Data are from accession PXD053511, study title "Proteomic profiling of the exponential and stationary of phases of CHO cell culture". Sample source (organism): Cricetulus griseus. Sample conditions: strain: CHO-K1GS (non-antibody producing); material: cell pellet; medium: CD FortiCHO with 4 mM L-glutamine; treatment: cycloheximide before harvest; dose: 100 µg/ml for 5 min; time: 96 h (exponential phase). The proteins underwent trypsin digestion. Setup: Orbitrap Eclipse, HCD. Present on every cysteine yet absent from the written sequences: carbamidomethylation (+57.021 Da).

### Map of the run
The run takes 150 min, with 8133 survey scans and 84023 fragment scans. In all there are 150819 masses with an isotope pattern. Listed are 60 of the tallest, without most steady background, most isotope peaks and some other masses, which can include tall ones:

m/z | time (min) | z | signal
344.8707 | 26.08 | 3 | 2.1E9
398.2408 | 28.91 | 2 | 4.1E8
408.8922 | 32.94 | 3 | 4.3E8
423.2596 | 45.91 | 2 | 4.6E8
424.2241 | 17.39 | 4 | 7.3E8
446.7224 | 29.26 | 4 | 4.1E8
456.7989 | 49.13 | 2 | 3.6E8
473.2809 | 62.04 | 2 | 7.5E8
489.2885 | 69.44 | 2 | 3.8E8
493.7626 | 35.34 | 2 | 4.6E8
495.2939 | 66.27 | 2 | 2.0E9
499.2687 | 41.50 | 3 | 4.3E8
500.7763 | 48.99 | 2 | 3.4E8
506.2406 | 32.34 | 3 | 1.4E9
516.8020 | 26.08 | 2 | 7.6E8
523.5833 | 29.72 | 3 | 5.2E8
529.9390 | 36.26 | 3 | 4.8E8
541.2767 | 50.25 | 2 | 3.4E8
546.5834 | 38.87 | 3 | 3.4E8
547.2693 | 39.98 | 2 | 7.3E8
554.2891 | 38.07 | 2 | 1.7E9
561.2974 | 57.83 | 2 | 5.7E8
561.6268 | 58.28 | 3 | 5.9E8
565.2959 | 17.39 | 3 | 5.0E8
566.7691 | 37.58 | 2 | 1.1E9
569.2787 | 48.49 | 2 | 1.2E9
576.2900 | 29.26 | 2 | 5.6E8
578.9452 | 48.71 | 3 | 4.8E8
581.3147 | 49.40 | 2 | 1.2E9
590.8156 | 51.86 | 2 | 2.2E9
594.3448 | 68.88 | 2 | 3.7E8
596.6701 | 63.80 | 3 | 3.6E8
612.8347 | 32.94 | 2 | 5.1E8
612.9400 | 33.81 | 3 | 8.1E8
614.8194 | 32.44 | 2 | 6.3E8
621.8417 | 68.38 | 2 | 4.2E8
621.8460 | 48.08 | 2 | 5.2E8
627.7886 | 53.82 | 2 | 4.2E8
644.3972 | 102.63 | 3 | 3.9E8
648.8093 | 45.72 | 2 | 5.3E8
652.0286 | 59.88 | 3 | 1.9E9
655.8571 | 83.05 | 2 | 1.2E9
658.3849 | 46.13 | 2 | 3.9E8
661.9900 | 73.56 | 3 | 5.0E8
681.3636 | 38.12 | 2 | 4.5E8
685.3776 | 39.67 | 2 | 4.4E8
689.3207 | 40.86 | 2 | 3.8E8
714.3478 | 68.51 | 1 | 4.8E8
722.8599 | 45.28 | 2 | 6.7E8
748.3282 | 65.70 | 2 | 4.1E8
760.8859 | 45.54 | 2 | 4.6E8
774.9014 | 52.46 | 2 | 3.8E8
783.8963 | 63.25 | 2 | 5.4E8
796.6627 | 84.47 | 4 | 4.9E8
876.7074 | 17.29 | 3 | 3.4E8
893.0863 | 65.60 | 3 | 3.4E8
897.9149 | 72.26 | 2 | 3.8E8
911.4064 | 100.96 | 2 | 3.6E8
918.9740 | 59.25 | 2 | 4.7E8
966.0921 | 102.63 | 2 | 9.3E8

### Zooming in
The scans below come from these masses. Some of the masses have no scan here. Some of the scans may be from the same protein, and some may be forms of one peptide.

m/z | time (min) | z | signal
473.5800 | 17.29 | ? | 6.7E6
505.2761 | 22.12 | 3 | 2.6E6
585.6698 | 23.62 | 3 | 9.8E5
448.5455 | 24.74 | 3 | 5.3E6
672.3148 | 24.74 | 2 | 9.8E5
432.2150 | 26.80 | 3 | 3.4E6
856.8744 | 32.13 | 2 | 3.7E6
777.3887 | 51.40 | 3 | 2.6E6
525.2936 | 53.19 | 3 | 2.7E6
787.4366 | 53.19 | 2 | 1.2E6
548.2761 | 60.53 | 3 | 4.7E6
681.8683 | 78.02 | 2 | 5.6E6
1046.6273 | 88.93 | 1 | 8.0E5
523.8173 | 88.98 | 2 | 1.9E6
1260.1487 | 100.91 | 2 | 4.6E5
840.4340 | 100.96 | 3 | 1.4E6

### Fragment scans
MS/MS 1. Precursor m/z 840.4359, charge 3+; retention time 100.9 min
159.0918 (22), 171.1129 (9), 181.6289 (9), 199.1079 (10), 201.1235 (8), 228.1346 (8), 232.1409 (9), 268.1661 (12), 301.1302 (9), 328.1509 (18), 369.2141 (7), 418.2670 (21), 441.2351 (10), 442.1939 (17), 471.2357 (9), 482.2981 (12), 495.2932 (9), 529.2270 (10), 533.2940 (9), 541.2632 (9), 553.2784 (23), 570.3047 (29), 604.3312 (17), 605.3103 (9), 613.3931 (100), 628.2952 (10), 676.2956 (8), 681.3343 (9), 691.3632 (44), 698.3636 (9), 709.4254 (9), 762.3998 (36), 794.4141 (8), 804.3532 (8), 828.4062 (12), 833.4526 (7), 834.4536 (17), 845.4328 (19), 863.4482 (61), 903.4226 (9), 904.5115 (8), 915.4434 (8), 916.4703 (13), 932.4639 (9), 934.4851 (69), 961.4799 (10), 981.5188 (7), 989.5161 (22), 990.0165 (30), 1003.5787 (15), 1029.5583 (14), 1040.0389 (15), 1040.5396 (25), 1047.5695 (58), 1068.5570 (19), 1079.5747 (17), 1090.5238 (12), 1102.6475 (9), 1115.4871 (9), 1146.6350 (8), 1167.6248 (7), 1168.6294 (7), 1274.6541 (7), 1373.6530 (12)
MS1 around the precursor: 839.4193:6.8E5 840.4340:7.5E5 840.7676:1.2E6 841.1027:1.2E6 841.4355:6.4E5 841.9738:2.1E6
Proposed sequence: GLWNVQFSPTDQVLATASADGTIK 0.99
What each peak is:
ion	m/z
y4	418.2670
y5	533.2940
y6	604.3312
y7	691.3632
y8	762.3998
y9	863.4482
y10	934.4851
y11	1047.5695
y12	1146.6350
y16^2	794.4141
b2	171.1129
b4	471.2357
b5	570.3047
b6	698.3636
b7	845.4328
b8	932.4639
b12	1373.6530
y4-NH3^2	201.1235
y10-H2O	916.4703
y11-H2O	1029.5583
b5-NH3	553.2784
b6-NH3	681.3343
b7-NH3	828.4062
b8-NH3	915.4434
PT internal	199.1079
VQ internal	228.1346
WN internal	301.1302
PTDQ internal	442.1939
PTDQV internal	541.2632
imm(W)	159.0918

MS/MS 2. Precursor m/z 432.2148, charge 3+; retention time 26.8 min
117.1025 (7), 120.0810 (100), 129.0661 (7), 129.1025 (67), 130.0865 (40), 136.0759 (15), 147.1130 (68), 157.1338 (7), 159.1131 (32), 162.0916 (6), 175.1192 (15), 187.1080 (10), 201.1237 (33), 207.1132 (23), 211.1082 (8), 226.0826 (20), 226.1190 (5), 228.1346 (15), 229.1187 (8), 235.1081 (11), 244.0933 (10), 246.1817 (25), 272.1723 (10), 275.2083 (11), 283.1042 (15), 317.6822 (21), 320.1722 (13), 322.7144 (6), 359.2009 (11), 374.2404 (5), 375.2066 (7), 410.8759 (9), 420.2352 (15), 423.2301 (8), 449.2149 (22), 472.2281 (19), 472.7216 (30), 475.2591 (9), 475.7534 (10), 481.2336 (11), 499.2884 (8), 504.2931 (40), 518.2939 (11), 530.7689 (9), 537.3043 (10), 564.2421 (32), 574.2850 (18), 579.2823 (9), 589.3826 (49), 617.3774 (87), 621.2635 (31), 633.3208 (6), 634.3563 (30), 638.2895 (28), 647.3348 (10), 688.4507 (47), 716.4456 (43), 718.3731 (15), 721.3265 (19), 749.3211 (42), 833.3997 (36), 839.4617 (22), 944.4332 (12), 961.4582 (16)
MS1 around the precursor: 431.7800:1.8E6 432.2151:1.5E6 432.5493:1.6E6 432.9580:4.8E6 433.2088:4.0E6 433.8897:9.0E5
Proposed sequence: FSVQDAENEKK 0.99
What each peak is:
ion	m/z
y1	147.1130
y2	275.2083
y4	518.2939
y5	647.3348
y6	718.3731
y7	833.3997
y8	961.4582
y8^2	481.2336
y9^2	530.7689
y10^2	574.2850
b2	235.1081
y1-H2O	129.1025
y1-NH3	130.0865
y8-NH3	944.4332
y8-H2O^2	472.2281
y8-NH3^2	472.7216
a2	207.1132
imm(F)	120.0810

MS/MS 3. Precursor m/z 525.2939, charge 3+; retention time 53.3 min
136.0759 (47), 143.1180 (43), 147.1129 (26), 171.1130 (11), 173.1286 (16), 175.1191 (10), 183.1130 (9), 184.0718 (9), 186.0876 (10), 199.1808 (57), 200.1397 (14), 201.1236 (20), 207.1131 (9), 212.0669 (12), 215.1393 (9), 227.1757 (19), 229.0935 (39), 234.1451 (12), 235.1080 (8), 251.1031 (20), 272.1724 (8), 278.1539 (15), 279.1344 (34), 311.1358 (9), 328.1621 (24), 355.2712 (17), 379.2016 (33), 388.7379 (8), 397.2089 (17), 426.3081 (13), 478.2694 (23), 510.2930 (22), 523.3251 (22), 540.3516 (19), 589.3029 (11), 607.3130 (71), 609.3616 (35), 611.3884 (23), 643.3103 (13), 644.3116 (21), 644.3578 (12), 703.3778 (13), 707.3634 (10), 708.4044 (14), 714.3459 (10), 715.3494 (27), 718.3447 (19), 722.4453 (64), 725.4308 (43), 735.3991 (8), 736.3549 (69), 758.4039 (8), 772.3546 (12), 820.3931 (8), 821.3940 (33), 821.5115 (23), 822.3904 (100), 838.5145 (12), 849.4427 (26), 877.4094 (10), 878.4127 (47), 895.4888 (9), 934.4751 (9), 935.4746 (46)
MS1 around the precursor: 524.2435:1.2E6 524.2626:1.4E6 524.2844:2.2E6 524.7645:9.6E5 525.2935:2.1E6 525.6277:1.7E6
Proposed sequence: KLLANANLEEVTMK 0.99
What each peak is:
ion	m/z
y1	147.1129
y2	278.1539
y3	379.2016
y4	478.2694
y5	607.3130
y6	736.3549
y7	849.4427
b3	355.2712
b4	426.3081
b5	540.3516
b6	611.3884
b7	725.4308
b8	838.5145
y5-H2O	589.3029
y6-H2O	718.3447
b5-NH3	523.3251
b7-NH3	708.4044
Likely co-fragmented peptide: NNVLVLYSK (2+), giving b2 229.0935, y2 234.1451, b3 328.1621, y3 397.2089, y4 510.2930, y5 609.3616, y6 722.4453, y7 821.5115

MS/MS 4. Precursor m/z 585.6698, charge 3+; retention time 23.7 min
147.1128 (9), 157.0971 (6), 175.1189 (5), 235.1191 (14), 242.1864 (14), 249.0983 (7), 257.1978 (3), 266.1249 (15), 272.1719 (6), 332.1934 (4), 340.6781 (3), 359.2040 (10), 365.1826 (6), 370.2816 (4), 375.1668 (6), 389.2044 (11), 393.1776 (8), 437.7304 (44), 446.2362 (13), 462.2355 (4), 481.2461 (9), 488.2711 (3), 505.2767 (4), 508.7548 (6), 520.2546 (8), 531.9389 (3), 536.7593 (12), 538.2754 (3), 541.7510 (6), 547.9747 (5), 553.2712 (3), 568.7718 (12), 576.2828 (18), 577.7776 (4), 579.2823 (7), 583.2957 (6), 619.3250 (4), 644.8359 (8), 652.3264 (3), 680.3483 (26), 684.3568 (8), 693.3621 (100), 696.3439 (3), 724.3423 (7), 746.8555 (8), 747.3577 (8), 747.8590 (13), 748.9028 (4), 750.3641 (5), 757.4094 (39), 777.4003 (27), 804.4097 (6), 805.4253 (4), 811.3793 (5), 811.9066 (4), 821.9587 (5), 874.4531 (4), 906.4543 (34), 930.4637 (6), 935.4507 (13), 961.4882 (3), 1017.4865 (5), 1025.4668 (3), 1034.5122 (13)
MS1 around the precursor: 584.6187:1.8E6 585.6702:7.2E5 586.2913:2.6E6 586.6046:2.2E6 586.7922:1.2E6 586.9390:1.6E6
Proposed sequence: LKKPPTDEELKETVK 0.90
What each peak is:
ion	m/z
y1	147.1128
y8^2	488.2711
y11^2	644.8359
y12^2	693.3621
y13^2	757.4094
y13^3	505.2767
y14^3	547.9747
b2	242.1864
b3	370.2816
y12-H2O^2	684.3568
y13-NH3^2	748.9028

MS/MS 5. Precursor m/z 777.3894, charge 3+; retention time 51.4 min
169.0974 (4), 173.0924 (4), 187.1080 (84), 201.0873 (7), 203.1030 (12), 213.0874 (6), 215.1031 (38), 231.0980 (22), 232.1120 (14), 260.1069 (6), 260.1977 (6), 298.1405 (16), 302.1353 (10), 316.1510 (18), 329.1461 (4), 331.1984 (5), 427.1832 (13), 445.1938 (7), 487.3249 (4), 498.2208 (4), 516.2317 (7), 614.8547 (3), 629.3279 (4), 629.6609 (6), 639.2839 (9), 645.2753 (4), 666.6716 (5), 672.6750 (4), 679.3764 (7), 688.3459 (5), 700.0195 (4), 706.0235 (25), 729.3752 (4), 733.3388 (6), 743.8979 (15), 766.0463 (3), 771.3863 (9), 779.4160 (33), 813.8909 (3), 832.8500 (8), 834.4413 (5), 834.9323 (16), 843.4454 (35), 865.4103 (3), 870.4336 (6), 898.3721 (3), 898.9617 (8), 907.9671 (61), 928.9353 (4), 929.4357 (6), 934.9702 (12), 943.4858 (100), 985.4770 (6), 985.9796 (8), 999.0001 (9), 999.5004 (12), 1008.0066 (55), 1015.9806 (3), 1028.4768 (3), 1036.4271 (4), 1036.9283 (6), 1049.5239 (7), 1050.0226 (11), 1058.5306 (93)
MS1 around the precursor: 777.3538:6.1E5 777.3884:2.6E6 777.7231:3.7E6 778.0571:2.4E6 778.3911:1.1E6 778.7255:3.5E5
Proposed sequence: DVTEAEQAEEQAKREEQVIK 0.99
What each peak is:
ion	m/z
y2	260.1977
y4	487.3249
y10^2	614.8547
y11^2	679.3764
y12^2	743.8979
y13^2	779.4160
y14^2	843.4454
y15^2	907.9671
y16^2	943.4858
y17^2	1008.0066
y18^2	1058.5306
y18^3	706.0235
b2	215.1031
b3	316.1510
b4	445.1938
b5	516.2317
b6	645.2753
y14-H2O^2	834.4413
y14-NH3^2	834.9323
y15-H2O^2	898.9617
y16-NH3^2	934.9702
y17-H2O^2	999.0001
y17-NH3^2	999.5004
y18-H2O^2	1049.5239
y18-NH3^2	1050.0226
b3-H2O	298.1405
b4-H2O	427.1832
b5-H2O	498.2208
a2	187.1080
parent-H2O^3	771.3863
EA-CO internal	173.0924
EA internal	201.0873
TE-CO internal	203.1030
TE-H2O internal	213.0874
TE internal	231.0980
TEA internal	302.1353
AEQ internal	329.1461

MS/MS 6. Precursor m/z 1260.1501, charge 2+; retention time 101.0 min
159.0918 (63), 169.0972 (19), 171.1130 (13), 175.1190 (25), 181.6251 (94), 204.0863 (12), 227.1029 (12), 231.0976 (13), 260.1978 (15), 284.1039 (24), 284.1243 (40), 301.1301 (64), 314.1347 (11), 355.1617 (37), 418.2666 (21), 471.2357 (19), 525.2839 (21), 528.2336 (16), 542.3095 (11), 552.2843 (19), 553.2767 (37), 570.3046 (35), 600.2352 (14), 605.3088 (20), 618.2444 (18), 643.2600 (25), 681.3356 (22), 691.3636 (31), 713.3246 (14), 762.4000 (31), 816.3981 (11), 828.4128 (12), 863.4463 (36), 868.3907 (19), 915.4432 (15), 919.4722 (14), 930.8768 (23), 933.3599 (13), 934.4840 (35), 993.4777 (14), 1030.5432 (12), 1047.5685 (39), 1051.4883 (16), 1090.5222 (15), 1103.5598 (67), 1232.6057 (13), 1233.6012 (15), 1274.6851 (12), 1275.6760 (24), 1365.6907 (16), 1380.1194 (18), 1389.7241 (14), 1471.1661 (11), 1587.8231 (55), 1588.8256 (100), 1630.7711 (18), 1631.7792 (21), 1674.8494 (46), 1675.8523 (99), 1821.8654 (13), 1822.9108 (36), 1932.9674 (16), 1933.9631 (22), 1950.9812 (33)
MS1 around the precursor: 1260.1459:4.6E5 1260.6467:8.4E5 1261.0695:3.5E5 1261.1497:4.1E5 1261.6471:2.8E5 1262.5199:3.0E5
Same neutral mass as scan 1, at another charge and at about the same time. Shared peaks include that scan's b4, b5, y4, y7, y8, y9, y10 and y11.
Proposed sequence: GLWNVQFSPTDQVLATASADGTIK 0.99
What each peak is:
ion	m/z
y2	260.1978
y4	418.2666
y7	691.3636
y8	762.4000
y9	863.4463
y10	934.4840
y11	1047.5685
y13	1274.6851
y14	1389.7241
y16	1587.8231
y17	1674.8494
b2	171.1130
b4	471.2357
b5	570.3046
y11-NH3	1030.5432
y19-NH3	1932.9674
b5-NH3	553.2767
b6-NH3	681.3356
b8-NH3	915.4432
a5	542.3095
PTD internal	314.1347
imm(W)	159.0918
y16 iso1	1588.8256
y19-NH3 iso1	1933.9631

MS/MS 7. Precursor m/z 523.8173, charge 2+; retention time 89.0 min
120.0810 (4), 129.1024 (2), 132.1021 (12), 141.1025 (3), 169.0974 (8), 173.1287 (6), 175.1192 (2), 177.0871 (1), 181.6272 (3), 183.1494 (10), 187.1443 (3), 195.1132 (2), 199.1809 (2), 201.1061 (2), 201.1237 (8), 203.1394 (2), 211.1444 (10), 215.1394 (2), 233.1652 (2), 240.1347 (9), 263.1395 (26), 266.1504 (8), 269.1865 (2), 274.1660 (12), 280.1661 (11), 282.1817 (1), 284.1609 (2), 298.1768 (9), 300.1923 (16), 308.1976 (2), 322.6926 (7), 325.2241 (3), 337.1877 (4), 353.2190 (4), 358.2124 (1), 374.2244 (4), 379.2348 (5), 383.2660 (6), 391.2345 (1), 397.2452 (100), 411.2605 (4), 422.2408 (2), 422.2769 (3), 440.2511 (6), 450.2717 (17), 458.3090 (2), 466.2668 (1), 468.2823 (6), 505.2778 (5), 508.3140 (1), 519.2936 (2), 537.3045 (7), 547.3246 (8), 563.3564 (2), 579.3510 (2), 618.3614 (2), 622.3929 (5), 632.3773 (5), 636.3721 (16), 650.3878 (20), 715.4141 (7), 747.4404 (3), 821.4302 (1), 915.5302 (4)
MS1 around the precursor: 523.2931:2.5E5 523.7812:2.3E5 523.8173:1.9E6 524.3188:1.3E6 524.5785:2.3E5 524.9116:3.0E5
Proposed sequence: LSPLPAAPPAL 0.99
What each peak is:
ion	m/z
y1	132.1021
y2	203.1394
y3	300.1923
y4	397.2452
y5	468.2823
y7	636.3721
b2	201.1237
b3	298.1768
b4	411.2605
b5	508.3140
b6	579.3510
b7	650.3878
b8	747.4404
b10	915.5302
y3-H2O	282.1817
y4-H2O	379.2348
b3-H2O	280.1661
b7-H2O	632.3773
a2	173.1287
a4	383.2660
a7	622.3929
PA-CO internal	141.1025
PA internal	169.0974
PL-CO internal	183.1494
PP internal	195.1132
PL internal	211.1444
PAA internal	240.1347
APP internal	266.1504
PLP internal	308.1976
PAAP internal	337.1877
LPAA internal	353.2190
PLPAA internal	450.2717
PAAPPA internal	505.2778
PLPAAP internal	547.3246

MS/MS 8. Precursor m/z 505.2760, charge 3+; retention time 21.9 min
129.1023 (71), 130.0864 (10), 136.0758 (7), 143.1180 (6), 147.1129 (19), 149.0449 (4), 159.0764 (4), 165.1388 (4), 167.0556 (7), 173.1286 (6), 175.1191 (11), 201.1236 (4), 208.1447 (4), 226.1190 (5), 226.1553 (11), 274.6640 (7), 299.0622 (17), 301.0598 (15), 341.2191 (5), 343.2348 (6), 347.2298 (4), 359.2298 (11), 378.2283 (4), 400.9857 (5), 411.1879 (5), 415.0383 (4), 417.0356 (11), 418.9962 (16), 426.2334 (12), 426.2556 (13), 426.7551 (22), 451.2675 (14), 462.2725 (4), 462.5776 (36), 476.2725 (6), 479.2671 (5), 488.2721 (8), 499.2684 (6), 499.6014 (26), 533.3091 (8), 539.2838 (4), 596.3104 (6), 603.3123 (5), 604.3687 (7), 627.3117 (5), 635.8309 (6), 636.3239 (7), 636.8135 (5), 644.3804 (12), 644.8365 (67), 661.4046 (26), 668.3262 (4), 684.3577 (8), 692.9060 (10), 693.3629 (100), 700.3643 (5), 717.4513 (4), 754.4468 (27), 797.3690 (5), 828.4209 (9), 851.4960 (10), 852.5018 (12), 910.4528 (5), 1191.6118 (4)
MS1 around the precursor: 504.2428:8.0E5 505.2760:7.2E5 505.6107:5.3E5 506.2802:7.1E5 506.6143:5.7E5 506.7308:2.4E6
Relative to scan 4, the neutral mass is about 241.18 Da lighter. The peaks in common include that scan's y1, y8^2, y11^2 and y12^2.
Proposed sequence: KPPTDEELKETVK 0.99
What each peak is:
ion	m/z
y1	147.1129
y3	347.2298
y4	476.2725
y5	604.3687
y6	717.4513
y6^2	359.2298
y8^2	488.2721
y10	1191.6118
y10^2	596.3104
y11^2	644.8365
y12^2	693.3629
y12^3	462.5776
b2	226.1553
b5	539.2838
b6	668.3262
b7	797.3690
b8	910.4528
b12^2	684.3577
y1-H2O	129.1023
y1-NH3	130.0864
y8-H2O^2	479.2671
y11-H2O^2	635.8309
y11-NH3^2	636.3239
b2-H2O	208.1447
parent-H2O^3	499.2684
parent-NH3^3	499.6014
TV-CO internal	173.1286
TV internal	201.1236
PPTD internal	411.1879

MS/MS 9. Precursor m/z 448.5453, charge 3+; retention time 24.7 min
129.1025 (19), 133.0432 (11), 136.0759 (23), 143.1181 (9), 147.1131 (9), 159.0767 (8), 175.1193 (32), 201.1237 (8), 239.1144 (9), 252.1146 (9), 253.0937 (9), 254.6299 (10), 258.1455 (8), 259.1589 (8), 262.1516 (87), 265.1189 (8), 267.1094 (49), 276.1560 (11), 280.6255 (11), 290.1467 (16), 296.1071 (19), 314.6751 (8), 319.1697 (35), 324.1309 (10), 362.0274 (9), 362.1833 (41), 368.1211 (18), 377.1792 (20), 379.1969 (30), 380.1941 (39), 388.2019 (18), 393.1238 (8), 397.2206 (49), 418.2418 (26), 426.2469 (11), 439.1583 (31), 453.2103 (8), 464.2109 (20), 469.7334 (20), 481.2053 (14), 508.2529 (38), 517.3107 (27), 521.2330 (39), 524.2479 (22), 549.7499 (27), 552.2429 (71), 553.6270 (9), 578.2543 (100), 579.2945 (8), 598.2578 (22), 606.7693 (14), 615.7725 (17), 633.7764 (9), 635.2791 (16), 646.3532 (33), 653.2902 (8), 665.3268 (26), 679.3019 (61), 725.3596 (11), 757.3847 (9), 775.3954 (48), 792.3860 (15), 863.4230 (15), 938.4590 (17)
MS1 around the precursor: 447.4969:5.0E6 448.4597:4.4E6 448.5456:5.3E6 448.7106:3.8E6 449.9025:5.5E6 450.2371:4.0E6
Proposed sequence: LDDHAITGGSDSR 0.99
What each peak is:
ion	m/z
y1	175.1193
y2	262.1516
y3	377.1792
y4	464.2109
y5	521.2330
y6	578.2543
y7	679.3019
y8	792.3860
y9	863.4230
y12^2	615.7725
b4	481.2053
b5	552.2429
b6	665.3268
y5-H2O^2	252.1146
y6-H2O^2	280.6255
y11-NH3^2	549.7499
y12-H2O^2	606.7693
a2	201.1237
a4	453.2103
a5	524.2479
TG internal	159.0767
DH internal	253.0937
DHA internal	324.1309
DDH internal	368.1211
DDHA internal	439.1583
Likely co-fragmented peptide: HELQANCYEEVKDR (4+), giving b2 267.1094, y2 290.1467, b3 380.1941, y3 418.2418, b4 508.2529, y4 517.3107, y5 646.3532, y6 775.3954, y7 938.4590

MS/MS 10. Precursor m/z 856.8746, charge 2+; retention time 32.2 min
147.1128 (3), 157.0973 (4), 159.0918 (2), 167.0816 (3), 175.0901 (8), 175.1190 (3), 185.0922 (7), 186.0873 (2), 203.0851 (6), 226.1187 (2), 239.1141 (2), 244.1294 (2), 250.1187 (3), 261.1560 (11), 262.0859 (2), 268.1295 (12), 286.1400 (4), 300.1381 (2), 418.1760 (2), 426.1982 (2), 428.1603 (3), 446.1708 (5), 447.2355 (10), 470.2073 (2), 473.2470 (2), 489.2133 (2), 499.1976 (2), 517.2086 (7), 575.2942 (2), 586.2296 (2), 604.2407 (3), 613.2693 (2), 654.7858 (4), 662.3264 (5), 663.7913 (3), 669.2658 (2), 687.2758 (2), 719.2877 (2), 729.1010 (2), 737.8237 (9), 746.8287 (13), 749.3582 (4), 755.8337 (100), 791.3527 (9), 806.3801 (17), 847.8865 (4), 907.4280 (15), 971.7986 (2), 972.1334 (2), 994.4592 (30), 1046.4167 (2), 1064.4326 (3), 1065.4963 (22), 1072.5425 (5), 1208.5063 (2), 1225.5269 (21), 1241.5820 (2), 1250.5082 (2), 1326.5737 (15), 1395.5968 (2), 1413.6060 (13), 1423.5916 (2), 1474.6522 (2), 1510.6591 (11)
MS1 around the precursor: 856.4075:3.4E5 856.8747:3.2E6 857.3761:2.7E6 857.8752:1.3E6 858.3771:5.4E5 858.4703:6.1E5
Proposed sequence: MAPSTCASTGSSQWNK 0.99
What each peak is:
ion	m/z
y1	147.1128
y2	261.1560
y3	447.2355
y4	575.2942
y5	662.3264
y6	749.3582
y7	806.3801
y8	907.4280
y9	994.4592
y10	1065.4963
y11	1225.5269
y11^2	613.2693
y12	1326.5737
y12^2	663.7913
y13	1413.6060
y14	1510.6591
y14^2	755.8337
y15^2	791.3527
b2	203.0851
b3	300.1381
b7	719.2877
y2-NH3	244.1294
y11-NH3	1208.5063
y12-H2O^2	654.7858
y13-H2O	1395.5968
y14-H2O^2	746.8287
b5-H2O	470.2073
a2	175.0901
PS-CO internal	157.0973
PS-H2O internal	167.0816
PS internal	185.0922
TC internal	262.0859
PST-H2O internal	268.1295
PST internal	286.1400
PSTC internal	446.1708
SSQW internal	489.2133
PSTCA internal	517.2086
PSTCAS internal	604.2407
imm(W)	159.0918

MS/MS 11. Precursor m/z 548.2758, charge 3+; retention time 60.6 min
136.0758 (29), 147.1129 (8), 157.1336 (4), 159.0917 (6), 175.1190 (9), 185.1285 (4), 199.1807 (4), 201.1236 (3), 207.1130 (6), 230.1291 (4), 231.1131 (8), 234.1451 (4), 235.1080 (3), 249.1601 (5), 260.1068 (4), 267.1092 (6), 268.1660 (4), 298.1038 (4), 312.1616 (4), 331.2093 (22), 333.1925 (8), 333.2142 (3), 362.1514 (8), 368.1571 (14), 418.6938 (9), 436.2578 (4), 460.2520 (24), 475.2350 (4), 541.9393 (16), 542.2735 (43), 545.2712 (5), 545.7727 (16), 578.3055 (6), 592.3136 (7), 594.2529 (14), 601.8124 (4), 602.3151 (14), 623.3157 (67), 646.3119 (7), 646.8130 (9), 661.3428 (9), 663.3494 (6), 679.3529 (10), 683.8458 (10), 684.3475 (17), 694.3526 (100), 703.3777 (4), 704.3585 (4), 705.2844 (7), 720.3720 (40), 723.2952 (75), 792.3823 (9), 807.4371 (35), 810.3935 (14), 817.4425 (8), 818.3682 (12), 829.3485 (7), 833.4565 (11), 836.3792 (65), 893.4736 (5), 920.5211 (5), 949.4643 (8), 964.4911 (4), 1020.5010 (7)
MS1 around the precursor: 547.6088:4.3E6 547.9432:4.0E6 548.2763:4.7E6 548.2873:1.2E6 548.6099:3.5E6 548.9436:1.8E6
Proposed sequence: HETPEELLAYEGVR 0.99
What each peak is:
ion	m/z
y1	175.1190
y3	331.2093
y4	460.2520
y5	623.3157
y5^2	312.1616
y6	694.3526
y7	807.4371
y8	920.5211
b2	267.1092
b3	368.1571
b5	594.2529
b6	723.2952
b6^2	362.1514
b7	836.3792
b7^2	418.6938
b8	949.4643
b8^2	475.2350
b9	1020.5010
b6-H2O	705.2844
b7-H2O	818.3682
parent-H2O^3	542.2735
LA-CO internal	157.1336
LA internal	185.1285
AY-CO internal	207.1130
AY internal	235.1080
imm(Y)	136.0758
Likely co-fragmented peptide: GGHVNLTMLGAMQVSK (3+), giving y1 147.1129, y2 234.1451, y3 333.2142, b6 578.3055, y5 592.3136, y6 663.3494, b7 679.3529, y7 720.3720, b8 810.3935, y8 833.4565, y9 964.4911

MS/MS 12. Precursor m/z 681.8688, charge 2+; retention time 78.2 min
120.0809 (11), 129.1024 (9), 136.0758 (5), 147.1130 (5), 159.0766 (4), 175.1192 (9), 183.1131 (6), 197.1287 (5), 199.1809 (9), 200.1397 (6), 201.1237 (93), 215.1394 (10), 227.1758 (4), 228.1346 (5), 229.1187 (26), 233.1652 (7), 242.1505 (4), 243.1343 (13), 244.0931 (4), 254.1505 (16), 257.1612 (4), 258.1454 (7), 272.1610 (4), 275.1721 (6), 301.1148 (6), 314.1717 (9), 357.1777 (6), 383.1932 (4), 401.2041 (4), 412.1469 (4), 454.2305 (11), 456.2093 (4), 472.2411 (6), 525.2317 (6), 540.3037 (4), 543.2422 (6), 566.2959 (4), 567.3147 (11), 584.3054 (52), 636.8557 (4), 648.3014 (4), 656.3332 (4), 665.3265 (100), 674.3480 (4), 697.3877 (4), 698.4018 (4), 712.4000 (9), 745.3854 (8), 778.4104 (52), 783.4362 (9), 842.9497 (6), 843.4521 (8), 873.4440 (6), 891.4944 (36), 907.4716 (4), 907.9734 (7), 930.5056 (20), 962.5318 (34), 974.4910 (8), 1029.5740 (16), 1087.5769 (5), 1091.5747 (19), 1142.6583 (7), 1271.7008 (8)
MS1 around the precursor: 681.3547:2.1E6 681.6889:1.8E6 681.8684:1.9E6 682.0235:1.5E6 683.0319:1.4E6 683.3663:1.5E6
Proposed sequence: GTLEALLPYTER 0.99
What each peak is:
ion	m/z
y1	175.1192
y5	665.3265
y6	778.4104
y7	891.4944
y8	962.5318
y9	1091.5747
b2	159.0766
b3	272.1610
b4	401.2041
b5	472.2411
y5-NH3	648.3014
b3-H2O	254.1505
b4-H2O	383.1932
b5-H2O	454.2305
b6-H2O	567.3147
TL-H2O internal	197.1287
LL-CO internal	199.1809
TL internal	215.1394
LL internal	227.1758
LE internal	243.1343
LEA internal	314.1717
imm(Y)	136.0758
Likely co-fragmented peptide: DLEGENIEIVFAKPPDQK (3+), giving y1 147.1130, b2 229.1187, y2 275.1721, y5 584.3054, y6 712.4000, y7 783.4362, y8 930.5056, y9 1029.5740, y10 1142.6583, y11 1271.7008

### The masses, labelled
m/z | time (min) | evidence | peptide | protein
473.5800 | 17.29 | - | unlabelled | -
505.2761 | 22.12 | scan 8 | KPPTDEELKETVK | Protein DEK (A0A8C2LGP8)
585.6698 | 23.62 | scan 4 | LKKPPTDEELKETVK | Protein DEK (A0A8C2LGP8)
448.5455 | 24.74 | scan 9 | LDDHAITGGSDSR | Tbl3
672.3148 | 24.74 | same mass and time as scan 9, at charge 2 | LDDHAITGGSDSR | Tbl3
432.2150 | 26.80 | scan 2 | FSVQDAENEKK | Slc39a10
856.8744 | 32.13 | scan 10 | MAPSTCASTGSSQWNK | Adam10
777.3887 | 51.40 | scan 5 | DVTEAEQAEEQAKREEQVIK | Tbl3
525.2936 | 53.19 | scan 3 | KLLANANLEEVTMK | Protein DEK (A0A8C2LGP8)
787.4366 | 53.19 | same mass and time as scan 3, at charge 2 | KLLANANLEEVTMK | Protein DEK (A0A8C2LGP8)
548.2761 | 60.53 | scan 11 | HETPEELLAYEGVR | Tbl3
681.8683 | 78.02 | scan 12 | GTLEALLPYTER | Tbl3
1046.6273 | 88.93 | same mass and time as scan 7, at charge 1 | LSPLPAAPPAL | Tbl3
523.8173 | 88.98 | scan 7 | LSPLPAAPPAL | Tbl3
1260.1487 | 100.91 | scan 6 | GLWNVQFSPTDQVLATASADGTIK | Tbl3
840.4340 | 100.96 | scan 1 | GLWNVQFSPTDQVLATASADGTIK | Tbl3

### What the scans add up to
- Scans 1, 5, 6, 7, 9, 11 and 12: 6 peptides of Transducin beta-like protein 3 (Tbl3, A0A8C2MXF5). These scans cover residues 523-546, 616-628, 634-653, 741-766 and 790-800 of its 800 residues.
- Scans 3, 4 and 8: 3 peptides of Protein DEK (A0A8C2LGP8). These scans cover residues 317-345 of its 385 residues.